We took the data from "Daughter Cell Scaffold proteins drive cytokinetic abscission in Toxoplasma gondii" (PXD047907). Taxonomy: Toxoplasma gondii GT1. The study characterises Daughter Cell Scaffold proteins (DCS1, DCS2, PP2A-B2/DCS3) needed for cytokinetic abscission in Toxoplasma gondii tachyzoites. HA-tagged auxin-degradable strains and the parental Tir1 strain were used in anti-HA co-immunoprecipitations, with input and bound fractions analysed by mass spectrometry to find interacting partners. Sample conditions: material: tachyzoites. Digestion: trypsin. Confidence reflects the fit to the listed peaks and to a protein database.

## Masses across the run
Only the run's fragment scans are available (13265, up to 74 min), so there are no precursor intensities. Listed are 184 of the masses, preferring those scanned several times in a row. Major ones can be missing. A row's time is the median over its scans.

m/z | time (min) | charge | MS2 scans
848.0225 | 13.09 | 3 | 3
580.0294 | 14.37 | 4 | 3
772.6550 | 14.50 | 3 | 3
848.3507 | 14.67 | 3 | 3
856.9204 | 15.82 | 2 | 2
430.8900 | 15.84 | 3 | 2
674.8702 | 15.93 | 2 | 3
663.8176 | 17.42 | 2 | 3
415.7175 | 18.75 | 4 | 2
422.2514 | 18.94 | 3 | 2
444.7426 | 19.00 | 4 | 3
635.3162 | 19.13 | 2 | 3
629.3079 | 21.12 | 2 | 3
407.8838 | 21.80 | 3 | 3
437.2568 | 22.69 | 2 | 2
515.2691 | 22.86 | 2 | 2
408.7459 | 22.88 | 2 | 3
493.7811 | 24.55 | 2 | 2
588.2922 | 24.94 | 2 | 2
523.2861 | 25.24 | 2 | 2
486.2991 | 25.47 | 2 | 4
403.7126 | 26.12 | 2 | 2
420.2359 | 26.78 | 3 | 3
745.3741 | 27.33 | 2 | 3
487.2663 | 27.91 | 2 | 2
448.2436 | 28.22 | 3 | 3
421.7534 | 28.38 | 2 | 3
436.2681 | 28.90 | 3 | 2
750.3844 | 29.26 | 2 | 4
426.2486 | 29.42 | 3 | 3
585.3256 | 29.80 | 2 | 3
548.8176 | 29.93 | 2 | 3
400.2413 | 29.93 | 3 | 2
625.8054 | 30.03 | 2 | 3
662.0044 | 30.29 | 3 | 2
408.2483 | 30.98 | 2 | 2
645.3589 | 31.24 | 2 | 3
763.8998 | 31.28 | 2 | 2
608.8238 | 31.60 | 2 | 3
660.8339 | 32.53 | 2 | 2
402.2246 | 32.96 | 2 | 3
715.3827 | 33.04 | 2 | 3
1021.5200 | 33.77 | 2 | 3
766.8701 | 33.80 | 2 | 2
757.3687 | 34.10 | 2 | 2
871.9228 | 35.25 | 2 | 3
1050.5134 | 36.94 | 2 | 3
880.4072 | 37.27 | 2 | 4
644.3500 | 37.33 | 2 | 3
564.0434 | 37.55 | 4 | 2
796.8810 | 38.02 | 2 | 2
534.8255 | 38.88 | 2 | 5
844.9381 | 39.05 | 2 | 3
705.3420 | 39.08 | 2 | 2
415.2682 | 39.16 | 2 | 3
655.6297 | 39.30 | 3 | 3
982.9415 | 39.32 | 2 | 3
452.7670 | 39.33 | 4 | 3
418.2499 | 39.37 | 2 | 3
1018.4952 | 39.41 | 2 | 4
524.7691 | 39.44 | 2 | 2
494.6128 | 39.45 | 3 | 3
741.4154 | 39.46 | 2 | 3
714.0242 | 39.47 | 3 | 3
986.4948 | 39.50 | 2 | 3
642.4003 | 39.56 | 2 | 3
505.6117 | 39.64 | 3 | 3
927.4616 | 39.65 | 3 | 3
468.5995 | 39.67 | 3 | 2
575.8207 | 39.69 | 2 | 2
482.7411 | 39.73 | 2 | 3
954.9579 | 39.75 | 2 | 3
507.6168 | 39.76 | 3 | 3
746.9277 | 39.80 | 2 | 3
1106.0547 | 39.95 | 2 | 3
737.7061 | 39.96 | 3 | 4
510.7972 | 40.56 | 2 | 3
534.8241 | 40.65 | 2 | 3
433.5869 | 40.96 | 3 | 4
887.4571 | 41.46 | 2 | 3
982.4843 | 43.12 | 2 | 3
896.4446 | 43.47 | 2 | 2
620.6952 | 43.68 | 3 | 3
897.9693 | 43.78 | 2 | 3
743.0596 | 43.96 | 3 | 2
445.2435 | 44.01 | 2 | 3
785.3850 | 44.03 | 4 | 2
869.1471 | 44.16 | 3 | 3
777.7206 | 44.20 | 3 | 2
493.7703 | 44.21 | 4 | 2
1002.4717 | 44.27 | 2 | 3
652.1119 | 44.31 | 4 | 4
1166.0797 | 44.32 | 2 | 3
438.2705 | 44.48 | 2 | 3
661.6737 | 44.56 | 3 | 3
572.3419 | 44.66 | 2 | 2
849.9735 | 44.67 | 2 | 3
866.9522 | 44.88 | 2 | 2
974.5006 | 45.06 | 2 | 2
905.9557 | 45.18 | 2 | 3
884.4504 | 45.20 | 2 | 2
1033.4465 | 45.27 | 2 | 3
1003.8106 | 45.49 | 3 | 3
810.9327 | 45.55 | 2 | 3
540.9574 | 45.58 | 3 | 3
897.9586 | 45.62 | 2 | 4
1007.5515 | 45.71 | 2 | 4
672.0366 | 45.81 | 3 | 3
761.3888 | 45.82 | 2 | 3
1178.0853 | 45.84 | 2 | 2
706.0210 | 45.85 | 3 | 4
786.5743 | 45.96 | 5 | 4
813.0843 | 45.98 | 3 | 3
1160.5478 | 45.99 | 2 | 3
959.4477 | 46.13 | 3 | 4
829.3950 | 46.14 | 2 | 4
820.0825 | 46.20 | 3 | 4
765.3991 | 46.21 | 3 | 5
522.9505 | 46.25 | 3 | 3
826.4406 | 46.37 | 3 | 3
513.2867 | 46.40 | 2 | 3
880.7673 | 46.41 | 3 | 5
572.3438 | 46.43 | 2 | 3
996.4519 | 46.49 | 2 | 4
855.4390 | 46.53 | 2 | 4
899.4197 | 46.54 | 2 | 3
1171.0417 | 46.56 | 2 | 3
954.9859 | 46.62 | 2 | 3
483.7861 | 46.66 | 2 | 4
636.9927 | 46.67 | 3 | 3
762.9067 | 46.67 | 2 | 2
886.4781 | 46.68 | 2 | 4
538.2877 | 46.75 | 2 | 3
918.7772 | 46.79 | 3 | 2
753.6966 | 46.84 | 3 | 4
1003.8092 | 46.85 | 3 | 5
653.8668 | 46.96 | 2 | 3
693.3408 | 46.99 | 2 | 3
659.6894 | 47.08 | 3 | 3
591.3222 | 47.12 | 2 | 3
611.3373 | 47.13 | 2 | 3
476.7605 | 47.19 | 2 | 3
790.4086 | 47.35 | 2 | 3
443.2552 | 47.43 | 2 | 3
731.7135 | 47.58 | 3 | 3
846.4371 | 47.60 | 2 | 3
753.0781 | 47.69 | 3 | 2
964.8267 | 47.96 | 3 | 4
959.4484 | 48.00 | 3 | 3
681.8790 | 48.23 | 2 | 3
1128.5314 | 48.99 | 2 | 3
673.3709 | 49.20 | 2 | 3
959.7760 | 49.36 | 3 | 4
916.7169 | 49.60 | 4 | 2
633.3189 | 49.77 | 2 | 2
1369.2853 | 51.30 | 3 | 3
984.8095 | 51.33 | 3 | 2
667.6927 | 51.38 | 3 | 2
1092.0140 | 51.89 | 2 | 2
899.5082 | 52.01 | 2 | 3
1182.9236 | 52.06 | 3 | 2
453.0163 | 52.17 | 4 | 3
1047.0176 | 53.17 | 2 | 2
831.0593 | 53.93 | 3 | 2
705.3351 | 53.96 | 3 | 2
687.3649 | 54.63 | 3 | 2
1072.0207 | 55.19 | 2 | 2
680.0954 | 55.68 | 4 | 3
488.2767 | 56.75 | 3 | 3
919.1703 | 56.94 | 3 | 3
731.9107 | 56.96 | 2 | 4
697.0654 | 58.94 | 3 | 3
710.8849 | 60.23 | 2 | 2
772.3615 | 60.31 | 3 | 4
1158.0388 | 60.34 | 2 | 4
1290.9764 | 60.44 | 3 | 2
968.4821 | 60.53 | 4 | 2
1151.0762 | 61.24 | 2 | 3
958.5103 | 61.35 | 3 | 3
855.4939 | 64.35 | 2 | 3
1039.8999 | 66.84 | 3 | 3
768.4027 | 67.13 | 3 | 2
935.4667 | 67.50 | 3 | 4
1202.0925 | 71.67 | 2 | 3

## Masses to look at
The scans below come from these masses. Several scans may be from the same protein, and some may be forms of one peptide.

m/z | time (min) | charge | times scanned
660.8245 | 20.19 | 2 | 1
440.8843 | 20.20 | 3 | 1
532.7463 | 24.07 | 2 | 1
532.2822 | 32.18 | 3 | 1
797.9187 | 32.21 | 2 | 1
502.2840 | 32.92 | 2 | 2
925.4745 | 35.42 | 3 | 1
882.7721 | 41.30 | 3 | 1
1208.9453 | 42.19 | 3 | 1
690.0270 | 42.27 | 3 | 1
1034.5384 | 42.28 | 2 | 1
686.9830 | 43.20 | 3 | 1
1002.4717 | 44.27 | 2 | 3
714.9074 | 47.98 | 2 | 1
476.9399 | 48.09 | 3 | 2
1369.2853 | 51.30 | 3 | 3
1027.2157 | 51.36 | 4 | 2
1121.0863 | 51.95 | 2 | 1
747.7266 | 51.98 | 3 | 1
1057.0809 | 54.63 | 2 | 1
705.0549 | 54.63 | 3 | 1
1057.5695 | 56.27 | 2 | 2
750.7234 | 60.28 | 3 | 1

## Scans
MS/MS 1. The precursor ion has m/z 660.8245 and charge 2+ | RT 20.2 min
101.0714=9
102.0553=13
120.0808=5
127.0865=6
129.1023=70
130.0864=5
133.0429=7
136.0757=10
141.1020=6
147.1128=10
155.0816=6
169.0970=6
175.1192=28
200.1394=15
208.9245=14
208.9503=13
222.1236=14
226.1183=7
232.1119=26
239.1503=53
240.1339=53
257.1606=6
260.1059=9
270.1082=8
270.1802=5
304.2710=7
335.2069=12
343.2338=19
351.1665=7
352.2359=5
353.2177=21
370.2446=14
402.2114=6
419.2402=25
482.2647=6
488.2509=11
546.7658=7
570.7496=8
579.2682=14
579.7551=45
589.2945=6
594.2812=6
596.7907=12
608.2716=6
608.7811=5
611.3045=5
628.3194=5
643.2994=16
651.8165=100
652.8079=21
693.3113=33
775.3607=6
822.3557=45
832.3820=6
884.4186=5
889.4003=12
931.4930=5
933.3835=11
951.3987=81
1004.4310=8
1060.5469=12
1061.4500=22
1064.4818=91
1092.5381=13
Marked peaks: 175.1192 y1, 419.2402 y3, 579.2682 y4, 693.3113 y5, 822.3557 y6, 951.3987 y7, 1064.4818 y8, 596.7907 y9²⁺, 257.1606 b2, 370.2446 b3, 402.2114 y3-NH3, 933.3835 y7-H2O, 239.1503 b2-H2O, 240.1339 b2-NH3, 352.2359 b3-H2O, 353.2177 b3-NH3, 482.2647 b4-NH3, 611.3045 b5-NH3, 101.0714 a1, 651.8165 p-H2O²⁺, 102.0553 imm E, 120.0808 imm F, 133.0429 imm C(cam)
Candidate sequences:
  QKIEENC[+57.0215]PFR 0.99
Likely also present: YPGDGGDATPSER (2+, m/z 661.29): 589.2945 y5, 775.3607 y7, 832.3820 y8, 889.4003 y9, 1004.4310 y10, 1061.4500 y11

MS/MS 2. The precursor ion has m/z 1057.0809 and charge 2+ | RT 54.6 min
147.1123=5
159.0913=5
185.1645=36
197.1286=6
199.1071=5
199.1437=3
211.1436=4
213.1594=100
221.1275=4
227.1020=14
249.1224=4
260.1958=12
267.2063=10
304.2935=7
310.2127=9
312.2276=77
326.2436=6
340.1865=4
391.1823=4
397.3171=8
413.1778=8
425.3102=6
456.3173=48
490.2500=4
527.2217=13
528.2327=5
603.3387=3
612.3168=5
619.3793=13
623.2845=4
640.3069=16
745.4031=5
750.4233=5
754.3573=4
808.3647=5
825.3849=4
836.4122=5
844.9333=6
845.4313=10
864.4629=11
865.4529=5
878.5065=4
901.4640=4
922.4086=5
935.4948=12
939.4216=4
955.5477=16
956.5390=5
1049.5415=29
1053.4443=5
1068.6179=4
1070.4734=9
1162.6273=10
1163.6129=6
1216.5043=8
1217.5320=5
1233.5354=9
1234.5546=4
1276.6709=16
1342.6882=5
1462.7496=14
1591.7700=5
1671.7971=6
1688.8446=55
Marked peaks: 147.1123 y1, 260.1958 y2, 456.3173 y4, 619.3793 y5, 750.4233 y6, 864.4629 y7, 935.4948 y8, 1049.5415 y9, 1162.6273 y10, 1276.6709 y11, 1462.7496 y12, 1688.8446 y14, 844.9333 y14²⁺, 901.4640 y15²⁺, 213.1594 b2, 312.2276 b3, 425.3102 b4, 836.4122 y14-NH3²⁺, 185.1645 a2, 397.3171 a4, 197.1286 internal PV, 199.1071 internal PE-CO, 199.1437 internal VV, 211.1436 internal LP, 227.1020 internal PE, 310.2127 internal VLP, 340.1865 internal LPE, 413.1778 internal PEW, 527.2217 internal PEWN, 640.3069 internal PEWNI, 159.0913 imm W, 845.4313 y14²⁺+i
Candidate sequences:
  LVVLPEWNINANMYPVLK 0.99

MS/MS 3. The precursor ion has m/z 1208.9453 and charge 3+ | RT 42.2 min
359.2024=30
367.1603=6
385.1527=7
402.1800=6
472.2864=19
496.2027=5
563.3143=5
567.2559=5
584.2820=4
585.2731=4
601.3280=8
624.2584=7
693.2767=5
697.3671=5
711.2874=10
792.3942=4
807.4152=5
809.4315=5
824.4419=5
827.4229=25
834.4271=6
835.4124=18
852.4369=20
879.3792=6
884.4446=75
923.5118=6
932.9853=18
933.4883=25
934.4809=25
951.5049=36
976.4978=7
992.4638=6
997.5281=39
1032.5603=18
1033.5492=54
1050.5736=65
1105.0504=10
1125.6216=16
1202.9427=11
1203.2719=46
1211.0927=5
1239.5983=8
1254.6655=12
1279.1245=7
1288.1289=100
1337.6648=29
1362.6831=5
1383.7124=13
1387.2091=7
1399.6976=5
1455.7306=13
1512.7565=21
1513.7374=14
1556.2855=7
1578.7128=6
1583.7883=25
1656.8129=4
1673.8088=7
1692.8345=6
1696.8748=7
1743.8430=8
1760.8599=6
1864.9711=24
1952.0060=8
Marked peaks: 359.2024 y3, 472.2864 y4, 601.3280 y5, 827.4229 y7, 884.4446 y8, 997.5281 y9, 1125.6216 y10, 563.3143 y10²⁺, 1254.6655 y11, 1383.7124 y12, 1512.7565 y13, 1583.7883 y14, 792.3942 y14²⁺, 1696.8748 y15, 1864.9711 y17, 932.9853 y17²⁺, 1952.0060 y18, 976.4978 y18²⁺, 1105.0504 y20²⁺, 1211.0927 y22²⁺, 1239.5983 y23²⁺, 1288.1289 y24²⁺, 1337.6648 y25²⁺, 1387.2091 y26²⁺, 1455.7306 y27²⁺, 402.1800 b3, 852.4369 b7, 951.5049 b8, 1050.5736 b9, 1760.8599 b16, 1399.6976 b26²⁺, 1279.1245 y24-H2O²⁺, 385.1527 b3-NH3, 584.2820 b5-H2O, 585.2731 b5-NH3, 697.3671 b6-H2O, 834.4271 b7-H2O, 835.4124 b7-NH3, 933.4883 b8-H2O, 934.4809 b8-NH3, 1032.5603 b9-H2O, 1033.5492 b9-NH3, 1656.8129 b15-NH3, 1743.8430 b16-NH3, 1362.6831 b25-NH3²⁺, 824.4419 a7, 923.5118 a8, 1202.9427 p-H2O³⁺, 1203.2719 p-NH3³⁺, 367.1603 internal PGPD, 496.2027 internal PGPDE, 624.2584 internal PGPDEQ
Candidate sequences:
  QLC[+57.0215]LSLHVVPGPDEQSPALAEEEKLGPEEIPSR 0.99

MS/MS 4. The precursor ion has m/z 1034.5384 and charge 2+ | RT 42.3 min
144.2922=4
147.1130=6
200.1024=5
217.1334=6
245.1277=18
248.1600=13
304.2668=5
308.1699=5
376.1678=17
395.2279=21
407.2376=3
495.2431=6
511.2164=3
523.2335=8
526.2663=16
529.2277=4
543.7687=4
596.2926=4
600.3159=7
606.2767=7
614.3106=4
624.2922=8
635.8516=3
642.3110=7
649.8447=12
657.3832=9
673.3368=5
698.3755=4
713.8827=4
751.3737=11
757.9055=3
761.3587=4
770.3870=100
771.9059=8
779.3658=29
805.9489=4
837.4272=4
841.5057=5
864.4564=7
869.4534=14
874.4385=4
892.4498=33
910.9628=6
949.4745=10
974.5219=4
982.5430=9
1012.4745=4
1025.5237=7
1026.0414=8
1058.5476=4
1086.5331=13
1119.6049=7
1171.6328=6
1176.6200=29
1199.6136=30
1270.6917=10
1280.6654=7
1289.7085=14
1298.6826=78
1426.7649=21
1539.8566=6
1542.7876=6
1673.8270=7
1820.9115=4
Marked peaks: 147.1130 y1, 248.1600 y2, 395.2279 y3, 526.2663 y4, 673.3368 y5, 770.3870 y6, 869.4534 y7, 982.5430 y8, 1119.6049 y9, 1176.6200 y10, 1289.7085 y11, 1426.7649 y12, 713.8827 y12²⁺, 1539.8566 y13, 805.9489 y14²⁺, 529.2277 b6, 642.3110 b7, 779.3658 b8, 892.4498 b9, 949.4745 b10, 1086.5331 b11, 543.7687 b11²⁺, 1199.6136 b12, 600.3159 b12²⁺, 1298.6826 b13, 649.8447 b13²⁺, 698.3755 b14²⁺, 1542.7876 b15, 771.9059 b15²⁺, 1673.8270 b16, 837.4272 b16²⁺, 1820.9115 b17, 910.9628 b17²⁺, 511.2164 b6-H2O, 624.2922 b7-H2O, 761.3587 b8-H2O, 874.4385 b9-H2O, 1280.6654 b13-H2O, 614.3106 a7, 751.3737 a8, 864.4564 a9, 1270.6917 a13, 1025.5237 p-H2O²⁺, 217.1334 internal PF-CO, 245.1277 internal PF, 308.1699 internal HIG, 376.1678 internal PFM, 407.2376 internal GHLV, 523.2335 internal PFMF
Candidate sequences:
  GPSSEALHIGHLVPFMFTK 0.99

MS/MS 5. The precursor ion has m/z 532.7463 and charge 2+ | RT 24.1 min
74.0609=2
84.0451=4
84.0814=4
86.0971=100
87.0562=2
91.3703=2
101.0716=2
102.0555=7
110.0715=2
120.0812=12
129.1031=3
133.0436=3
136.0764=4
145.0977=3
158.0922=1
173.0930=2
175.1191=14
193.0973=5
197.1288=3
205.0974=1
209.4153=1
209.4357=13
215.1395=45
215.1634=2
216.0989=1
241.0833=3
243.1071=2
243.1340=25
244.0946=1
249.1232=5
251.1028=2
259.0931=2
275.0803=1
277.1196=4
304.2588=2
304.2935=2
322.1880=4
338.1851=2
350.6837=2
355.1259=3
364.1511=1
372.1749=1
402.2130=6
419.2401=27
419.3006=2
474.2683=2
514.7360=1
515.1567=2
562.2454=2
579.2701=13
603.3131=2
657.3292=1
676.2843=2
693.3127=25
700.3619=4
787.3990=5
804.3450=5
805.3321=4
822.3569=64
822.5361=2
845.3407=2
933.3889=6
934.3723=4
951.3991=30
Compared with scan 1, this peptide measures about 256.16 Da lighter. Recurring here: that scan's y1, y3, y4, y5, y6 and y7.
Marked peaks: 175.1191 y1, 322.1880 y2, 419.2401 y3, 579.2701 y4, 693.3127 y5, 822.3569 y6, 951.3991 y7, 243.1340 b2, 372.1749 b3, 158.0922 y1-NH3, 402.2130 y3-NH3, 562.2454 y4-NH3, 676.2843 y5-NH3, 804.3450 y6-H2O, 805.3321 y6-NH3, 933.3889 y7-H2O, 934.3723 y7-NH3, 215.1395 a2, 216.0989 internal EN-CO, 241.0833 internal EE-H2O, 244.0946 internal EN, 259.0931 internal EE, 275.0803 internal NC[+57.0215], 84.0451 imm E-H2O, 86.0971 imm L/I, 87.0562 imm N, 102.0555 imm E, 120.0812 imm F, 133.0436 imm C(cam)
Candidate sequences:
  IEENC[+57.0215]PFR 0.99

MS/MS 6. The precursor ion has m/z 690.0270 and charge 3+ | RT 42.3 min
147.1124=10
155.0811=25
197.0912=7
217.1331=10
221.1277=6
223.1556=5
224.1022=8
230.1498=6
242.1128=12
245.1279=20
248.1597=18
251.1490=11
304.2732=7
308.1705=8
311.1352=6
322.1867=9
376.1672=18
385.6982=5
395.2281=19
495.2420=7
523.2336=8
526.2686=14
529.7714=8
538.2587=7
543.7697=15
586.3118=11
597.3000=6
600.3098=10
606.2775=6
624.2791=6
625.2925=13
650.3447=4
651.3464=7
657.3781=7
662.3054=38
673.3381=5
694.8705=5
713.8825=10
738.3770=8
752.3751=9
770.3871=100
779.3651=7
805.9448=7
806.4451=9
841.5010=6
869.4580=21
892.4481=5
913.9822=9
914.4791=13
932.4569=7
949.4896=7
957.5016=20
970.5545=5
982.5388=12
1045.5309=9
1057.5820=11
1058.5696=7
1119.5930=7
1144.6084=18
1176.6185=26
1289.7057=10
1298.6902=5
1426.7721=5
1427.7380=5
Same neutral mass as scan 4, in a different charge state and at about the same time. Recurring here: scan 4's y7, y8, y9, y10, y11, y12, y12²⁺ and y14²⁺.
Marked peaks: 147.1124 y1, 248.1597 y2, 395.2281 y3, 526.2686 y4, 673.3381 y5, 770.3871 y6, 385.6982 y6²⁺, 869.4580 y7, 982.5388 y8, 1119.5930 y9, 1176.6185 y10, 1289.7057 y11, 1426.7721 y12, 713.8825 y12²⁺, 805.9448 y14²⁺, 913.9822 y16²⁺, 957.5016 y17²⁺, 155.0811 b2, 242.1128 b3, 779.3651 b8, 892.4481 b9, 543.7697 b11²⁺, 600.3098 b12²⁺, 1298.6902 b13, 230.1498 y2-H2O, 752.3751 y6-H2O, 224.1022 b3-H2O, 311.1352 b4-H2O, 217.1331 internal PF-CO, 223.1556 internal LH-CO, 245.1279 internal PF, 251.1490 internal LH, 308.1705 internal HIG, 322.1867 internal ALH, 376.1672 internal PFM, 523.2336 internal PFMF, 624.2791 internal PFMFT, 806.4451 y14²⁺+i, 914.4791 y16²⁺+i
Candidate sequences:
  GPSSEALHIGHLVPFMFTK 0.99

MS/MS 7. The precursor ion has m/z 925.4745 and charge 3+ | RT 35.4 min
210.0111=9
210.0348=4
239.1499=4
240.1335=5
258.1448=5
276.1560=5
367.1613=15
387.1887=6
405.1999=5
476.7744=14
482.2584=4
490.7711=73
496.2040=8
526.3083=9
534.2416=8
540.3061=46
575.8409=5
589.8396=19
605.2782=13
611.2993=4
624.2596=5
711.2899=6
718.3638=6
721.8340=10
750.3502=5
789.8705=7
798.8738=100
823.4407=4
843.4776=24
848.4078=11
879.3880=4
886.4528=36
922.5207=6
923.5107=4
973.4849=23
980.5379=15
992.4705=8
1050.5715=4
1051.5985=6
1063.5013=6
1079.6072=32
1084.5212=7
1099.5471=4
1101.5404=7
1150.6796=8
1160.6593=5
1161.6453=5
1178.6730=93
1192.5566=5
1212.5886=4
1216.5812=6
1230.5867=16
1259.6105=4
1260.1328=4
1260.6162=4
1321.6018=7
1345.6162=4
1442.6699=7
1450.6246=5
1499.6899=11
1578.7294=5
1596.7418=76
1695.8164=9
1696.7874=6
Marked peaks: 276.1560 y2, 405.1999 y3, 534.2416 y4, 605.2782 y5, 718.3638 y6, 886.4528 y8, 973.4849 y9, 1101.5404 y10, 1230.5867 y11, 1345.6162 y12, 1442.6699 y13, 721.8340 y13²⁺, 1499.6899 y14, 750.3502 y14²⁺, 1596.7418 y15, 798.8738 y15²⁺, 1695.8164 y16, 848.4078 y16²⁺, 843.4776 b7, 980.5379 b8, 490.7711 b8²⁺, 1079.6072 b9, 540.3061 b9²⁺, 1178.6730 b10, 589.8396 b10²⁺, 258.1448 y2-H2O, 387.1887 y3-H2O, 1084.5212 y10-NH3, 1578.7294 y15-H2O, 789.8705 y15-H2O²⁺, 239.1499 b2-H2O, 240.1335 b2-NH3, 482.2584 b8-NH3²⁺, 1160.6593 b10-H2O, 1161.6453 b10-NH3, 1150.6796 a10, 367.1613 internal PGPD, 496.2040 internal PGPDE, 624.2596 internal PGPDEQ
Candidate sequences:
  KQLC[+57.0215]LSLHVVPGPDEQSPALAEEEK 0.99

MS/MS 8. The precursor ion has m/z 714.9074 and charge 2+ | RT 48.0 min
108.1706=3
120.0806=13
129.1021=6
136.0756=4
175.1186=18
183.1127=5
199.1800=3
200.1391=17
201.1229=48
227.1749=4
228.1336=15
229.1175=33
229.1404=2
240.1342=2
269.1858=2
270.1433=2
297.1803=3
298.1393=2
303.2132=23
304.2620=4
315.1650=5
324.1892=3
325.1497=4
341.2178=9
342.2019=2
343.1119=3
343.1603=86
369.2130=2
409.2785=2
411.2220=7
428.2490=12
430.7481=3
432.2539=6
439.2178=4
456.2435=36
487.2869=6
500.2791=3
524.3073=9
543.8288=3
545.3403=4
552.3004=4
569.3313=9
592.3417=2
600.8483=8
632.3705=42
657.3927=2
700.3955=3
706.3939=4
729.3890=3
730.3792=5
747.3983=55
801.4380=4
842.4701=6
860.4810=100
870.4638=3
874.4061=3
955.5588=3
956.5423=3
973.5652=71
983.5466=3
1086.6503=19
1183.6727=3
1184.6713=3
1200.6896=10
Marked peaks: 175.1186 y1, 303.2132 y2, 432.2539 y3, 545.3403 y4, 632.3705 y5, 747.3983 y6, 860.4810 y7, 430.7481 y7²⁺, 973.5652 y8, 487.2869 y8²⁺, 1086.6503 y9, 543.8288 y9²⁺, 1200.6896 y10, 600.8483 y10²⁺, 657.3927 y11²⁺, 229.1175 b2, 343.1603 b3, 456.2435 b4, 569.3313 b5, 729.3890 y6-H2O, 842.4701 y7-H2O, 955.5588 y8-H2O, 956.5423 y8-NH3, 1183.6727 y10-NH3, 592.3417 y10-NH3²⁺, 325.1497 b3-H2O, 439.2178 b4-NH3, 552.3004 b5-NH3, 201.1229 a2, 315.1650 a3, 428.2490 a4, 706.3939 p-NH3²⁺, 199.1800 internal LL-CO, 200.1391 internal LN-CO, 227.1749 internal LL, 228.1336 internal LN, 341.2178 internal LNL, 342.2019 internal LLD, 1184.6713 y10-NH3+i
Candidate sequences:
  DLNLLLDSLEKR 0.99

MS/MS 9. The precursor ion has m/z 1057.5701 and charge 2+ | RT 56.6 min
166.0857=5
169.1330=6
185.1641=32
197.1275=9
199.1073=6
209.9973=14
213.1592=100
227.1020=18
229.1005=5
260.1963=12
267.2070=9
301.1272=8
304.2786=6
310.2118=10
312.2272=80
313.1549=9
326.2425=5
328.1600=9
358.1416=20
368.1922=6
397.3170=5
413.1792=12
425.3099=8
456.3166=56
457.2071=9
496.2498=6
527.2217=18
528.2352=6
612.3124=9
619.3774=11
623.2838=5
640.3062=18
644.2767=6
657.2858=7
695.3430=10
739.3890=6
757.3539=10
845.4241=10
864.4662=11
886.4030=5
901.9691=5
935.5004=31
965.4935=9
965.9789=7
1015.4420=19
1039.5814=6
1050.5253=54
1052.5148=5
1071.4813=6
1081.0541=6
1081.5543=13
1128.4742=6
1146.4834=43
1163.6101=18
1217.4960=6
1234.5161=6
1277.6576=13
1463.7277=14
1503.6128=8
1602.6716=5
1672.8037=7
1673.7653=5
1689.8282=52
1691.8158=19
Relative to scan 2, this peptide measures about 0.98 Da heavier. Shared peaks include scan 2's b2, b3, b4, y2, y4, y5, y7 and y8. Shifted by that mass: scan 2's y9 to 1050.5253, y10 to 1163.6101, y11 to 1277.6576, y12 to 1463.7277, y14 to 1689.8282.
Marked peaks: 260.1963 y2, 456.3166 y4, 619.3774 y5, 864.4662 y7, 935.5004 y8, 1050.5253 y9, 1163.6101 y10, 1277.6576 y11, 1463.7277 y12, 1689.8282 y14, 845.4241 y14²⁺, 213.1592 b2, 312.2272 b3, 425.3099 b4, 1672.8037 y14-NH3, 185.1641 a2, 397.3170 a4, 169.1330 internal PV-CO, 197.1275 internal PV, 199.1073 internal PE-CO, 227.1020 internal PE, 301.1272 internal WN, 310.2118 internal VLP, 413.1792 internal PEW, 527.2217 internal PEWN, 640.3062 internal PEWNI
Candidate sequences:
  LVVLPEWNIN[+0.9840]ANMYPVLK 0.99

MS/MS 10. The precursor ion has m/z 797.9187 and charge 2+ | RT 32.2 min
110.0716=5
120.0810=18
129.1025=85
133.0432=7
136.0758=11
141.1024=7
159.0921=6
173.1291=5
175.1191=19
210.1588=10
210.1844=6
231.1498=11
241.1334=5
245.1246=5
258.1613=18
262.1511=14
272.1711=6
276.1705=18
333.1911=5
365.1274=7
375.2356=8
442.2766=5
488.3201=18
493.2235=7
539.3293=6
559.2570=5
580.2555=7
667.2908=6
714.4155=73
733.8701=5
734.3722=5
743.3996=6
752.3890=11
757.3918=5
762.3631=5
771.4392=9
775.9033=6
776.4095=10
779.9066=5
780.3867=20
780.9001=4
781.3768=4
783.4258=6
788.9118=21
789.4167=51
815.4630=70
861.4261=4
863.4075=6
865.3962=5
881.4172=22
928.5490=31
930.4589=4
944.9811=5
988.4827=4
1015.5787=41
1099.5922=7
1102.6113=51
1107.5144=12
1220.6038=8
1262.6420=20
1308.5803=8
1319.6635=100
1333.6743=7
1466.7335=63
Marked peaks: 175.1191 y1, 262.1511 y2, 375.2356 y3, 488.3201 y4, 714.4155 y6, 815.4630 y7, 928.5490 y8, 1015.5787 y9, 1102.6113 y10, 1262.6420 y11, 1319.6635 y12, 1466.7335 y13, 733.8701 y13²⁺, 276.1705 b2, 333.1911 b3, 493.2235 b4, 580.2555 b5, 667.2908 b6, 881.4172 b8, 1107.5144 b10, 1220.6038 b11, 1333.6743 b12, 245.1246 y2-NH3, 258.1613 b2-H2O, 762.3631 b7-H2O, 863.4075 b8-H2O, 788.9118 p-H2O²⁺, 365.1274 internal FGC[+57.0215], 120.0810 imm F, 133.0432 imm C(cam), 734.3722 y13²⁺+i
Candidate sequences:
  KFGC[+57.0215]SSITPELISR 0.99

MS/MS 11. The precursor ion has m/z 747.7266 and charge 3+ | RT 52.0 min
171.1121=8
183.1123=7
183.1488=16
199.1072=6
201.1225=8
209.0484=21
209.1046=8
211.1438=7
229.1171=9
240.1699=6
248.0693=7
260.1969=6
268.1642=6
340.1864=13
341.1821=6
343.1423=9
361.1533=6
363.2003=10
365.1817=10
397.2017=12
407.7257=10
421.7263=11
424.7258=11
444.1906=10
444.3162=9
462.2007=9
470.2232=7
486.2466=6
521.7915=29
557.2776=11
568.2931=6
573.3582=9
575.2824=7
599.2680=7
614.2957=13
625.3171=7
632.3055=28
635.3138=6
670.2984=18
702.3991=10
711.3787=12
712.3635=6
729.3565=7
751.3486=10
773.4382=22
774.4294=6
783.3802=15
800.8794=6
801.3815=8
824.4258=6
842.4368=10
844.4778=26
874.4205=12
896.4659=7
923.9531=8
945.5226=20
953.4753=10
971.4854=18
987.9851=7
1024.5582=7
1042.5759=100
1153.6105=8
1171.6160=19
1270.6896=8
Marked peaks: 260.1969 y2, 444.3162 y4, 573.3582 y5, 702.3991 y6, 773.4382 y7, 844.4778 y8, 945.5226 y9, 1042.5759 y10, 521.7915 y10²⁺, 1171.6160 y11, 1270.6896 y12, 248.0693 b2, 361.1533 b3, 462.2007 b4, 575.2824 b5, 632.3055 b6, 729.3565 b7, 842.4368 b8, 971.4854 b9, 1024.5582 y10-H2O, 1153.6105 y11-H2O, 343.1423 b3-H2O, 444.1906 b4-H2O, 557.2776 b5-H2O, 614.2957 b6-H2O, 824.4258 b8-H2O, 953.4753 b9-H2O, 171.1121 internal LG, 183.1123 internal SI-H2O, 183.1488 internal PI-CO, 199.1072 internal PT, 201.1225 internal SI, 211.1438 internal PI, 229.1171 internal EV, 268.1642 internal LGP, 340.1864 internal PIE, 341.1821 internal PTAA, 470.2232 internal PTAAE, 568.2931 internal PIEVE, 599.2680 internal PTAAEE
Candidate sequences:
  C[+57.0215]SITLGPIEVEPTAAEEALLK 0.99

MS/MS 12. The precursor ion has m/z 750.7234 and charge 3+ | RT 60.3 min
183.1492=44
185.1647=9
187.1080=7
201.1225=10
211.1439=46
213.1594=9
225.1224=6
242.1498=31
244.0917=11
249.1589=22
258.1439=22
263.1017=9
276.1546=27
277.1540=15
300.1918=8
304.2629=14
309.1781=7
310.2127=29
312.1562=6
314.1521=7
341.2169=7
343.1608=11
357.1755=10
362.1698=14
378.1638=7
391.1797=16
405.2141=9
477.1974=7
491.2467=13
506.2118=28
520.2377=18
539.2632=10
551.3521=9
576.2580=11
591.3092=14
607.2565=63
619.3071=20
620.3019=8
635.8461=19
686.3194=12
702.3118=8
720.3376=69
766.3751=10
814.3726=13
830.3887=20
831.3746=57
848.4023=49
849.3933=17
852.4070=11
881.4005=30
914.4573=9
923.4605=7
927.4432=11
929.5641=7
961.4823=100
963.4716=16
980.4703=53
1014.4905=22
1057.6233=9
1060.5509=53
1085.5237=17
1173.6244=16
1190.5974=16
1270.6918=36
Marked peaks: 276.1546 y2, 391.1797 y3, 506.2118 y4, 607.2565 y5, 720.3376 y6, 848.4023 y7, 961.4823 y8, 1060.5509 y9, 1173.6244 y10, 1270.6918 y11, 635.8461 y11²⁺, 277.1540 b2, 405.2141 b3, 520.2377 b4, 619.3071 b5, 766.3751 b6, 881.4005 b7, 980.4703 b8, 1190.5974 b10, 258.1439 y2-H2O, 830.3887 y7-H2O, 831.3746 y7-NH3, 249.1589 a2, 591.3092 a5, 183.1492 internal PL-CO, 185.1647 internal LV-CO, 211.1439 internal PL, 213.1594 internal LV, 242.1498 internal LQ, 244.0917 internal QD, 263.1017 internal FD, 310.2127 internal VPL, 312.1562 internal DVP, 341.2169 internal VIQ, 343.1608 internal QDV, 357.1755 internal LQD, 362.1698 internal DVF, 477.1974 internal DVFD, 551.3521 internal PLVIQ
Candidate sequences:
  YLQDVFDVPLVIQLTDDEK 0.99

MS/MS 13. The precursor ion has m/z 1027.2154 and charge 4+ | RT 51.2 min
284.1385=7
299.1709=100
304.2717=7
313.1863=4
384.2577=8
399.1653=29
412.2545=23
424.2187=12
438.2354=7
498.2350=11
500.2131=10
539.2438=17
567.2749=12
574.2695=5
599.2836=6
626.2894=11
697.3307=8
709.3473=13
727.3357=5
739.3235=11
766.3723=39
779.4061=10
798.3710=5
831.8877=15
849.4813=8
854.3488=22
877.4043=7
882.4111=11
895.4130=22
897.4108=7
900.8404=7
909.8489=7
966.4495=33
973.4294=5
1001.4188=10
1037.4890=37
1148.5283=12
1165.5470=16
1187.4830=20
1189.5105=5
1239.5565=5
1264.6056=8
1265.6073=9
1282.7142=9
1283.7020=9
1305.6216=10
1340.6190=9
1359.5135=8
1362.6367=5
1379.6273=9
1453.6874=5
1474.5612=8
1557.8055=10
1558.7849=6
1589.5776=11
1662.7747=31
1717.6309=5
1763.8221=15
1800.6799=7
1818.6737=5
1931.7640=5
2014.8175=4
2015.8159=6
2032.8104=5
Marked peaks: 424.2187 y3, 539.2438 y4, 709.3473 y6, 766.3723 y7, 895.4130 y8, 966.4495 y9, 1037.4890 y10, 1165.5470 y11, 1264.6056 y12, 1662.7747 y15, 831.8877 y15²⁺, 1763.8221 y16, 882.4111 y16²⁺, 299.1709 b3, 412.2545 b4, 849.4813 b9, 1265.6073 b13, 877.4043 y8-H2O, 1148.5283 y11-NH3, 574.2695 y11-H2O²⁺, 384.2577 a4, 284.1385 internal PW, 399.1653 internal PWD, 438.2354 internal PPSGV, 498.2350 internal PWDV, 500.2131 internal TPWD, 567.2749 internal PPSGVE, 626.2894 internal PWDVQ, 697.3307 internal PWDVQA
Candidate sequences:
  AQVLPPSGVEGDDFGEGDDDQTITPWDVQAAEGGIDYNK 0.90

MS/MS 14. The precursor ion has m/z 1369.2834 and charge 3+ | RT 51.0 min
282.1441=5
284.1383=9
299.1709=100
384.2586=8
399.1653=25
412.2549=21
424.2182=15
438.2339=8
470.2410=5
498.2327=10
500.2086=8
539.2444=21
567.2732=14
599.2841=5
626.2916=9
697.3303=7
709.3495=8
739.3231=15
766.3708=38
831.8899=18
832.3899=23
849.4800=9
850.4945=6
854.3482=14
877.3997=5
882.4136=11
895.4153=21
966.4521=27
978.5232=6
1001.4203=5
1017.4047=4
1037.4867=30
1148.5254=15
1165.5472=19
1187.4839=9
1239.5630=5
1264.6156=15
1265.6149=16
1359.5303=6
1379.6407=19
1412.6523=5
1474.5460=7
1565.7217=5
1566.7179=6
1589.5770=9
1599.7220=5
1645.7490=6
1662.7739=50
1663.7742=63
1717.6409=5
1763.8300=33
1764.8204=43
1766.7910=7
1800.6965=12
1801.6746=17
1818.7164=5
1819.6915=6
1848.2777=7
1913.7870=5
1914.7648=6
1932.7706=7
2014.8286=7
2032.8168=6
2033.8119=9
Same neutral mass as scan 13, at another charge and at about the same time. Shared peaks include scan 13's y9, y10, y11, y12, y15, y15²⁺, y16 and y16²⁺.
Marked peaks: 424.2182 y3, 539.2444 y4, 709.3495 y6, 766.3708 y7, 895.4153 y8, 966.4521 y9, 1037.4867 y10, 1165.5472 y11, 1264.6156 y12, 1379.6407 y13, 1565.7217 y14, 1662.7739 y15, 831.8899 y15²⁺, 1763.8300 y16, 882.4136 y16²⁺, 299.1709 b3, 412.2549 b4, 849.4800 b9, 978.5232 b10, 877.3997 y8-H2O, 1148.5254 y11-NH3, 1645.7490 y15-NH3, 282.1441 b3-NH3, 384.2586 a4, 284.1383 internal PW, 399.1653 internal PWD, 438.2339 internal PPSGV, 498.2327 internal PWDV, 567.2732 internal PPSGVE, 626.2916 internal PWDVQ, 697.3303 internal PWDVQA, 832.3899 y15²⁺+i, 1265.6149 y12+i, 1566.7179 y14+i, 1663.7742 y15+i, 1764.8204 y16+i
Candidate sequences:
  AQVLPPSGVEGDDFGEGDDDQTITPWDVQAAEGGIDYNK 0.99

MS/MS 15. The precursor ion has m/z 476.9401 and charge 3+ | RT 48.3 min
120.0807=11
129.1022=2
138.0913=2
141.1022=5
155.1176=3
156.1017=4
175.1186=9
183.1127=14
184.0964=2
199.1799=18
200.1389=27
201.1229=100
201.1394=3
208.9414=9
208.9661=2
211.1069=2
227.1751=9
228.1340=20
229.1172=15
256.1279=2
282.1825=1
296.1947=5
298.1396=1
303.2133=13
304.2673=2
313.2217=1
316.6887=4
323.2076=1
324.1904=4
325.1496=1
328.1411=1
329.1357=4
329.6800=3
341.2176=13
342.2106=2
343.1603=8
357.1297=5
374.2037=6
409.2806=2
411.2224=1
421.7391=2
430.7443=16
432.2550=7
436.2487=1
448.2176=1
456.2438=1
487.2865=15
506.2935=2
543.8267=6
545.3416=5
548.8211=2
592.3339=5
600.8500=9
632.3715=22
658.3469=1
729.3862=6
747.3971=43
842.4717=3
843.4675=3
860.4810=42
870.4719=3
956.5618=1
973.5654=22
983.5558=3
The same neutral mass as scan 8, in a different charge state and at about the same time. The peaks in common include that scan's y5, y6, y7, y7²⁺, y8, y8²⁺, y9²⁺ and y10²⁺.
Marked peaks: 175.1186 y1, 303.2133 y2, 432.2550 y3, 545.3416 y4, 632.3715 y5, 316.6887 y5²⁺, 747.3971 y6, 374.2037 y6²⁺, 860.4810 y7, 430.7443 y7²⁺, 973.5654 y8, 487.2865 y8²⁺, 543.8267 y9²⁺, 600.8500 y10²⁺, 229.1172 b2, 343.1603 b3, 456.2438 b4, 729.3862 y6-H2O, 842.4717 y7-H2O, 421.7391 y7-H2O²⁺, 592.3339 y10-NH3²⁺, 211.1069 b2-H2O, 325.1496 b3-H2O, 201.1229 a2, 199.1799 internal LL-CO, 200.1389 internal LN-CO, 227.1751 internal LL, 228.1340 internal LN, 341.2176 internal LNL
Candidate sequences:
  DLNLLLDSLEKR 0.99

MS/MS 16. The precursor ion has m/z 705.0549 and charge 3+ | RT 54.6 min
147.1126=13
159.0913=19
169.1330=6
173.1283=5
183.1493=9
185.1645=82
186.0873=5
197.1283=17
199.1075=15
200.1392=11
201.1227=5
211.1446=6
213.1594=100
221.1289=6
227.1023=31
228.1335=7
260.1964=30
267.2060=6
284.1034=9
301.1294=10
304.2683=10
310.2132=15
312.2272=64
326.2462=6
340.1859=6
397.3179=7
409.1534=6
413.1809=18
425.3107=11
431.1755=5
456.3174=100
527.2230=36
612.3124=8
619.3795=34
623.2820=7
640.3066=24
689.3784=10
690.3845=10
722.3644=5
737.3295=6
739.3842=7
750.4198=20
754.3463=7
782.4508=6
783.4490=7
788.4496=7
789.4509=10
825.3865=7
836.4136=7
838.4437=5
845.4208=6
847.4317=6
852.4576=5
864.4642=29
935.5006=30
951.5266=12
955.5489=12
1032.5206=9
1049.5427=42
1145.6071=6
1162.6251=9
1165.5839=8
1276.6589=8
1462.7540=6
The same neutral mass as scan 2, at another charge and at about the same time. The peaks in common include that scan's y5, y6, y7, y8, y9, y10, y11 and y12.
Marked peaks: 147.1126 y1, 260.1964 y2, 456.3174 y4, 619.3795 y5, 750.4198 y6, 864.4642 y7, 935.5006 y8, 1049.5427 y9, 1162.6251 y10, 1276.6589 y11, 1462.7540 y12, 213.1594 b2, 312.2272 b3, 425.3107 b4, 951.5266 b8, 847.4317 y7-NH3, 1032.5206 y9-NH3, 1145.6071 y10-NH3, 836.4136 y14-NH3²⁺, 185.1645 a2, 397.3179 a4, 169.1330 internal PV-CO, 183.1493 internal LP-CO, 186.0873 internal NA, 197.1283 internal PV, 199.1075 internal PE-CO, 200.1392 internal NI-CO, 211.1446 internal LP, 227.1023 internal PE, 228.1335 internal NI, 301.1294 internal WN, 310.2132 internal VLP, 340.1859 internal LPE, 409.1534 internal NMY, 413.1809 internal PEW, 527.2230 internal PEWN, 640.3066 internal PEWNI, 754.3463 internal PEWNIN, 159.0913 imm W
Candidate sequences:
  LVVLPEWNINANMYPVLK 0.99

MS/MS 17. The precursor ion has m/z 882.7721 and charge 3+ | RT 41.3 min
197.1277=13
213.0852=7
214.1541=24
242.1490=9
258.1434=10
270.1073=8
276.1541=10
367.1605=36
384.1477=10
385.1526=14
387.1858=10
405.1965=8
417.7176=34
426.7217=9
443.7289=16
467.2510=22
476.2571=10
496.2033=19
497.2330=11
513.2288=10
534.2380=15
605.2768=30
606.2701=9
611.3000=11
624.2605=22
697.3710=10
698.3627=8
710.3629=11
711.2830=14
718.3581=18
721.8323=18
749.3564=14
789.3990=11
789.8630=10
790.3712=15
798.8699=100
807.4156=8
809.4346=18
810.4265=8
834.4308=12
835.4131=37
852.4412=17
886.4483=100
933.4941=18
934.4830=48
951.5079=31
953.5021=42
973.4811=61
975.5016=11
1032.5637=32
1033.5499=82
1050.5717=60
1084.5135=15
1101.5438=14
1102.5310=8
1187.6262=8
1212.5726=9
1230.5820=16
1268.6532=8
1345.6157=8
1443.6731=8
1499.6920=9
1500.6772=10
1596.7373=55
Relative to scan 7, the neutral mass is about 128.11 Da lighter. Shared peaks include that scan's y9, y10, y11, y12, y13²⁺, y14, y15 and y15²⁺. Shifted by that mass, divided by the ion's charge: scan 7's b8 to 852.4412 (b7 here), b8²⁺ to 426.7217 (b7²⁺ here), b9 to 951.5079 (b8 here), b9²⁺ to 476.2571 (b8²⁺ here), b10 to 1050.5717 (b9 here).
Marked peaks: 276.1541 y2, 405.1965 y3, 534.2380 y4, 605.2768 y5, 718.3581 y6, 789.3990 y7, 886.4483 y8, 443.7289 y8²⁺, 973.4811 y9, 1101.5438 y10, 1230.5820 y11, 1345.6157 y12, 721.8323 y13²⁺, 1499.6920 y14, 1596.7373 y15, 798.8699 y15²⁺, 242.1490 b2, 852.4412 b7, 426.7217 b7²⁺, 951.5079 b8, 476.2571 b8²⁺, 1050.5717 b9, 258.1434 y2-H2O, 387.1858 y3-H2O, 1084.5135 y10-NH3, 1212.5726 y11-H2O, 789.8630 y15-H2O²⁺, 385.1526 b3-NH3, 697.3710 b6-H2O, 834.4308 b7-H2O, 835.4131 b7-NH3, 417.7176 b7-H2O²⁺, 933.4941 b8-H2O, 934.4830 b8-NH3, 467.2510 b8-H2O²⁺, 1032.5637 b9-H2O, 1033.5499 b9-NH3, 1187.6262 b11-NH3, 214.1541 a2, 197.1277 internal VP, 213.0852 internal PD, 270.1073 internal GPD, 367.1605 internal PGPD, 496.2033 internal PGPDE, 611.3000 internal PALAEE, 624.2605 internal PGPDEQ, 790.3712 y15-H2O²⁺+i
Candidate sequences:
  QLC[+57.0215]LSLHVVPGPDEQSPALAEEEK 0.99

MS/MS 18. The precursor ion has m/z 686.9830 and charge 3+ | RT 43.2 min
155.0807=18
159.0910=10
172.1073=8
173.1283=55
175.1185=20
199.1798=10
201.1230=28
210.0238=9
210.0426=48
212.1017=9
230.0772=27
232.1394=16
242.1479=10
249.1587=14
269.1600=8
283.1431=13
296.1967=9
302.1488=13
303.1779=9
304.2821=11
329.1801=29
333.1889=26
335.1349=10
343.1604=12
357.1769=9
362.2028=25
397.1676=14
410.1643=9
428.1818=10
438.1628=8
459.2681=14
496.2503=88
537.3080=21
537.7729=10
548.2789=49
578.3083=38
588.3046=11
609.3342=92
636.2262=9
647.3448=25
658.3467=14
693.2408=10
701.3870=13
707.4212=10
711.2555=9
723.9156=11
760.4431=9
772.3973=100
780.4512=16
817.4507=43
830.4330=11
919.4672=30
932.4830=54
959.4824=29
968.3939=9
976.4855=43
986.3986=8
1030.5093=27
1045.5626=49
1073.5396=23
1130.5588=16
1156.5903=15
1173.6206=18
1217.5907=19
Marked peaks: 175.1185 y1, 232.1394 y2, 333.1889 y3, 496.2503 y4, 609.3342 y5, 772.3973 y6, 919.4672 y7, 976.4855 y8, 1073.5396 y9, 1130.5588 y10, 1217.5907 y11, 986.3986 b11, 438.1628 b5-H2O, 711.2555 b8-H2O, 968.3939 b11-H2O, 212.1017 internal GPG, 302.1488 internal PGF
Candidate sequences:
  EDGPGSEGLSGPGFYLYTGR 0.99

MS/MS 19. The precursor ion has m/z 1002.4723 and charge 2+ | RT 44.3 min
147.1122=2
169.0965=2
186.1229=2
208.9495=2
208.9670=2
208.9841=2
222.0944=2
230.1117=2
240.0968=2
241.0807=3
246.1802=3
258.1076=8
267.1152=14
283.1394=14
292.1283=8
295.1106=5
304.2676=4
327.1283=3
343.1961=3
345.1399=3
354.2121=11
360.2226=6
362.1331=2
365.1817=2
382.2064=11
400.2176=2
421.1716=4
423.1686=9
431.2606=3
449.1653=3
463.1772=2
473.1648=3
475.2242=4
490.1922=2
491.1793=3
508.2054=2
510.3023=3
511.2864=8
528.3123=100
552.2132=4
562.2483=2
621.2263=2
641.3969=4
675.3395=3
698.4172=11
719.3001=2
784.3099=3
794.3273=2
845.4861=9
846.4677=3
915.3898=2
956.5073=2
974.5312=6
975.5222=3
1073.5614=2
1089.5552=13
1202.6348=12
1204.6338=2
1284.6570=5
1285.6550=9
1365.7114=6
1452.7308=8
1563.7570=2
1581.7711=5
Marked peaks: 147.1122 y1, 246.1802 y2, 360.2226 y3, 431.2606 y4, 528.3123 y5, 641.3969 y6, 698.4172 y7, 845.4861 y8, 974.5312 y9, 1089.5552 y10, 1202.6348 y11, 1365.7114 y12, 1452.7308 y13, 1581.7711 y14, 295.1106 b2, 423.1686 b3, 552.2132 b4, 915.3898 b7, 343.1961 y3-NH3, 511.2864 y5-NH3, 1563.7570 y14-H2O, 621.2263 b5-H2O, 267.1152 a2, 169.0965 internal PA, 230.1117 internal QE-CO, 240.0968 internal QE-H2O, 258.1076 internal QE, 283.1394 internal PAN, 292.1283 internal YQ, 327.1283 internal QES-H2O, 345.1399 internal QES, 382.2064 internal PANV, 421.1716 internal YQE, 449.1653 internal DEFG, 508.2054 internal YQES
Candidate sequences:
  MYQESYLDEFGIPANVK 0.99

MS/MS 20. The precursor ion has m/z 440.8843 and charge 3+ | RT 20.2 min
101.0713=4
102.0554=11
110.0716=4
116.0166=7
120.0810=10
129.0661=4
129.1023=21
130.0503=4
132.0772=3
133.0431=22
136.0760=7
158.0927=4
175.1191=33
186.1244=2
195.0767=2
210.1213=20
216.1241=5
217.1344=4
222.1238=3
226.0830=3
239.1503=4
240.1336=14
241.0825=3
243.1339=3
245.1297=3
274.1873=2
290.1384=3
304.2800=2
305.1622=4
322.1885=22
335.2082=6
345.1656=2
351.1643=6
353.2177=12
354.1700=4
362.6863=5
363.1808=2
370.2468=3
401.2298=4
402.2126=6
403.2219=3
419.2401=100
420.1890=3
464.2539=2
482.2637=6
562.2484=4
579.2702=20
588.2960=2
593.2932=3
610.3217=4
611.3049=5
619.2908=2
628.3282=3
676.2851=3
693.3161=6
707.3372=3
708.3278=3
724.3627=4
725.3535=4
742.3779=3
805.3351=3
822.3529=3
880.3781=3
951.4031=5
Same neutral mass as scan 1, at another charge and at about the same time. Recurring here: scan 1's b3, y1, y3, y4, y5, y6 and y7.
Marked peaks: 175.1191 y1, 322.1885 y2, 419.2401 y3, 210.1213 y3²⁺, 579.2702 y4, 290.1384 y4²⁺, 693.3161 y5, 822.3529 y6, 951.4031 y7, 370.2468 b3, 628.3282 b5, 742.3779 b6, 158.0927 y1-NH3, 305.1622 y2-NH3, 401.2298 y3-H2O, 402.2126 y3-NH3, 562.2484 y4-NH3, 676.2851 y5-NH3, 805.3351 y6-NH3, 239.1503 b2-H2O, 240.1336 b2-NH3, 120.0810 b2-H2O²⁺, 353.2177 b3-NH3, 482.2637 b4-NH3, 610.3217 b5-H2O, 611.3049 b5-NH3, 724.3627 b6-H2O, 725.3535 b6-NH3, 362.6863 b6-H2O²⁺, 363.1808 b6-NH3²⁺, 101.0713 a1, 217.1344 internal PF-CO, 243.1339 internal IE, 245.1297 internal PF, 102.0554 imm E, 133.0431 imm C(cam)
Candidate sequences:
  QKIEENC[+57.0215]PFR 0.99

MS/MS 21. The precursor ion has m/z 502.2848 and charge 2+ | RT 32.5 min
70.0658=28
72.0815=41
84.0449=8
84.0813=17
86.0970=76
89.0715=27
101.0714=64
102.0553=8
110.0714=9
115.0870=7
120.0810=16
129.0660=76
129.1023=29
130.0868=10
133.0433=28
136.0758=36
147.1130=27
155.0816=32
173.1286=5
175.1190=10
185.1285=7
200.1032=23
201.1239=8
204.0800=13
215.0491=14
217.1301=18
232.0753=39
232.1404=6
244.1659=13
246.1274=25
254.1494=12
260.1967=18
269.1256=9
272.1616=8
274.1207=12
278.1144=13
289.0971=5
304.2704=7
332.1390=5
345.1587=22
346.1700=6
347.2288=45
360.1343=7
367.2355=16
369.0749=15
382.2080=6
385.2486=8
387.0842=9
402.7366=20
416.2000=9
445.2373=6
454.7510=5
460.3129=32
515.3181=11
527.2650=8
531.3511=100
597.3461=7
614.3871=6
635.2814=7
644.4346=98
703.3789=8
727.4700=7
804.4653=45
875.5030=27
Marked peaks: 147.1130 y1, 260.1967 y2, 347.2288 y3, 460.3129 y4, 531.3511 y5, 644.4346 y6, 804.4653 y7, 402.7366 y7²⁺, 875.5030 y8, 129.0660 b2, 200.1032 b3, 360.1343 b4, 129.1023 y1-H2O, 130.0868 y1-NH3, 101.0714 a2, 332.1390 a4, 173.1286 internal LS-CO, 185.1285 internal IA, 201.1239 internal LS, 204.0800 internal AC[+57.0215]-CO, 232.0753 internal AC[+57.0215], 246.1274 internal C[+57.0215]I-CO, 254.1494 internal ALS-H2O, 272.1616 internal ALS, 274.1207 internal C[+57.0215]I, 345.1587 internal AC[+57.0215]I, 416.2000 internal AAC[+57.0215]I, 84.0813 imm K-NH3, 86.0970 imm L/I, 133.0433 imm C(cam)
Candidate sequences:
  GAAC[+57.0215]IALSLK 0.99

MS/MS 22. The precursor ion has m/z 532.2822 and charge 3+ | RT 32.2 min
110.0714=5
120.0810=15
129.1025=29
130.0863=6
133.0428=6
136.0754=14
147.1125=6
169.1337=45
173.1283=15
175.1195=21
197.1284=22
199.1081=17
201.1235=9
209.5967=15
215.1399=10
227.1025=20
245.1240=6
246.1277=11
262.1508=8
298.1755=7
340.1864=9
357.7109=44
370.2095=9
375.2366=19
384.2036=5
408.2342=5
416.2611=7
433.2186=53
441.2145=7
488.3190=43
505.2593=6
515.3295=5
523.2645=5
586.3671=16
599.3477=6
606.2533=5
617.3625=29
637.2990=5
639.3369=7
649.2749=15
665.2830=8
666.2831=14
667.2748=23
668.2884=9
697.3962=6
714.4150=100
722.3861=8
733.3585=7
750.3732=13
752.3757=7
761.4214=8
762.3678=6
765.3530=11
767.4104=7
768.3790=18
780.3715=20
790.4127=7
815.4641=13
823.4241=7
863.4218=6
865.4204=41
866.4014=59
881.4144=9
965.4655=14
The same neutral mass as scan 10, in a different charge state and at about the same time. Recurring here: that scan's b8, y1, y2, y3, y4, y6 and y7.
Marked peaks: 175.1195 y1, 262.1508 y2, 375.2366 y3, 488.3190 y4, 617.3625 y5, 714.4150 y6, 357.7109 y6²⁺, 815.4641 y7, 408.2342 y7²⁺, 780.3715 b7, 881.4144 b8, 441.2145 b8²⁺, 245.1240 y2-NH3, 599.3477 y5-H2O, 697.3962 y6-NH3, 649.2749 b6-H2O, 762.3678 b7-H2O, 752.3757 a7, 340.1864 internal PEL, 120.0810 imm F, 133.0428 imm C(cam)
Candidate sequences:
  KFGC[+57.0215]SSITPELISR 0.99

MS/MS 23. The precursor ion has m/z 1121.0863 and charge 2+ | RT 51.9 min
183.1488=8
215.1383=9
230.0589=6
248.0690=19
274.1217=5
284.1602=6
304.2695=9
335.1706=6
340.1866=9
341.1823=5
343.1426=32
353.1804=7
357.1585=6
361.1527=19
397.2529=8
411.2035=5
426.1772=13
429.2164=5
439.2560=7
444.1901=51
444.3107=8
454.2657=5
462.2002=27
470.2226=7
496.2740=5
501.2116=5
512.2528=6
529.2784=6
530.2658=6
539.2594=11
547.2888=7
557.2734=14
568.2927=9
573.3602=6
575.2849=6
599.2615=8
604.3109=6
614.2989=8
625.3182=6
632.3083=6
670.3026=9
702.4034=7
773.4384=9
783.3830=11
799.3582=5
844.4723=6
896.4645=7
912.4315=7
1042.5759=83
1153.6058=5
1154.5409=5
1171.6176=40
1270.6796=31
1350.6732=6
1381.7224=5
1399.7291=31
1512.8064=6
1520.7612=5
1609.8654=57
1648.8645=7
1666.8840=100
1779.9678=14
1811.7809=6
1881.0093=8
Same neutral mass as scan 11, at another charge and at about the same time. Recurring here: that scan's b6, y5, y6, y7, y8, y10, y11 and y12.
Marked peaks: 573.3602 y5, 702.4034 y6, 773.4384 y7, 844.4723 y8, 1042.5759 y10, 1171.6176 y11, 1270.6796 y12, 1399.7291 y13, 1512.8064 y14, 1609.8654 y15, 1666.8840 y16, 1779.9678 y17, 1881.0093 y18, 248.0690 b2, 361.1527 b3, 462.2002 b4, 575.2849 b5, 632.3083 b6, 1153.6058 y11-H2O, 1381.7224 y13-H2O, 1648.8645 y16-H2O, 230.0589 b2-H2O, 343.1426 b3-H2O, 444.1901 b4-H2O, 557.2734 b5-H2O, 614.2989 b6-H2O, 547.2888 a5, 604.3109 a6, 215.1383 internal IT, 340.1866 internal PIE, 341.1823 internal PTAA, 439.2560 internal PIEV, 470.2226 internal PTAAE, 568.2927 internal PIEVE, 599.2615 internal PTAAEE
Candidate sequences:
  C[+57.0215]SITLGPIEVEPTAAEEALLK 0.99

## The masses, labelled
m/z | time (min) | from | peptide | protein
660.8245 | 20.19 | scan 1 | QKIEENC[+57.0215]PFR | Tryptophan--tRNA ligase, cytoplasmic (A0A125YPX8)
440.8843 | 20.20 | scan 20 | QKIEENC[+57.0215]PFR | Tryptophan--tRNA ligase, cytoplasmic (A0A125YPX8)
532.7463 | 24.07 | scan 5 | IEENC[+57.0215]PFR | Tryptophan--tRNA ligase, cytoplasmic (A0A125YPX8)
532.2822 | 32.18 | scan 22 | KFGC[+57.0215]SSITPELISR | Tryptophan--tRNA ligase, cytoplasmic (A0A125YPX8)
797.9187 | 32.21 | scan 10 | KFGC[+57.0215]SSITPELISR | Tryptophan--tRNA ligase, cytoplasmic (A0A125YPX8)
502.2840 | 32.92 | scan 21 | GAAC[+57.0215]IALSLK | Tryptophan--tRNA ligase, cytoplasmic (A0A125YPX8)
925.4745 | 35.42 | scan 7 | KQLC[+57.0215]LSLHVVPGPDEQSPALAEEEK | Tryptophan--tRNA ligase, cytoplasmic (A0A125YPX8)
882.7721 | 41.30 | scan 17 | QLC[+57.0215]LSLHVVPGPDEQSPALAEEEK | Tryptophan--tRNA ligase, cytoplasmic (A0A125YPX8)
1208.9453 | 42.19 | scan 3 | QLC[+57.0215]LSLHVVPGPDEQSPALAEEEKLGPEEIPSR | Tryptophan--tRNA ligase, cytoplasmic (A0A125YPX8)
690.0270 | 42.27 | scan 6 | GPSSEALHIGHLVPFMFTK | Tryptophan--tRNA ligase, cytoplasmic (A0A125YPX8)
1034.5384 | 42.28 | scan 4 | GPSSEALHIGHLVPFMFTK | Tryptophan--tRNA ligase, cytoplasmic (A0A125YPX8)
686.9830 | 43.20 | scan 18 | EDGPGSEGLSGPGFYLYTGR | Tryptophan--tRNA ligase, cytoplasmic (A0A125YPX8)
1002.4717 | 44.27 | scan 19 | MYQESYLDEFGIPANVK | Tryptophan--tRNA ligase, cytoplasmic (A0A125YPX8)
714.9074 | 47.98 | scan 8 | DLNLLLDSLEKR | Tryptophan--tRNA ligase, cytoplasmic (A0A125YPX8)
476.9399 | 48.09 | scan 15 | DLNLLLDSLEKR | Tryptophan--tRNA ligase, cytoplasmic (A0A125YPX8)
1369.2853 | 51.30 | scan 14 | AQVLPPSGVEGDDFGEGDDDQTITPWDVQAAEGGIDYNK | Tryptophan--tRNA ligase, cytoplasmic (A0A125YPX8)
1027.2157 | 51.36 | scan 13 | AQVLPPSGVEGDDFGEGDDDQTITPWDVQAAEGGIDYNK | Tryptophan--tRNA ligase, cytoplasmic (A0A125YPX8)
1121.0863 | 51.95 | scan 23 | C[+57.0215]SITLGPIEVEPTAAEEALLK | Tryptophan--tRNA ligase, cytoplasmic (A0A125YPX8)
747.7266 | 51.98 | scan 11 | C[+57.0215]SITLGPIEVEPTAAEEALLK | Tryptophan--tRNA ligase, cytoplasmic (A0A125YPX8)
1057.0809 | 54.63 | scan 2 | LVVLPEWNINANMYPVLK | Tryptophan--tRNA ligase, cytoplasmic (A0A125YPX8)
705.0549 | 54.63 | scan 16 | LVVLPEWNINANMYPVLK | Tryptophan--tRNA ligase, cytoplasmic (A0A125YPX8)
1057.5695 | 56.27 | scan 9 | LVVLPEWNIN[+0.9840]ANMYPVLK | Tryptophan--tRNA ligase, cytoplasmic (A0A125YPX8)
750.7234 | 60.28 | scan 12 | YLQDVFDVPLVIQLTDDEK | Tryptophan--tRNA ligase, cytoplasmic (A0A125YPX8)

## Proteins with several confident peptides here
- Scans 1, 2, 3, 4, 5, 6, 7, 8, 9, 10, 11, 12, 13, 14, 15, 16, 17, 18, 19, 20, 21, 22 and 23: 15 peptides of Tryptophan--tRNA ligase, cytoplasmic (TGGT1_288360, A0A125YPX8). These scans cover residues 100-109, 125-145, 150-159, 171-187, 191-208, 228-300, 304-317, 340-351 and 361-418 of its 689 residues.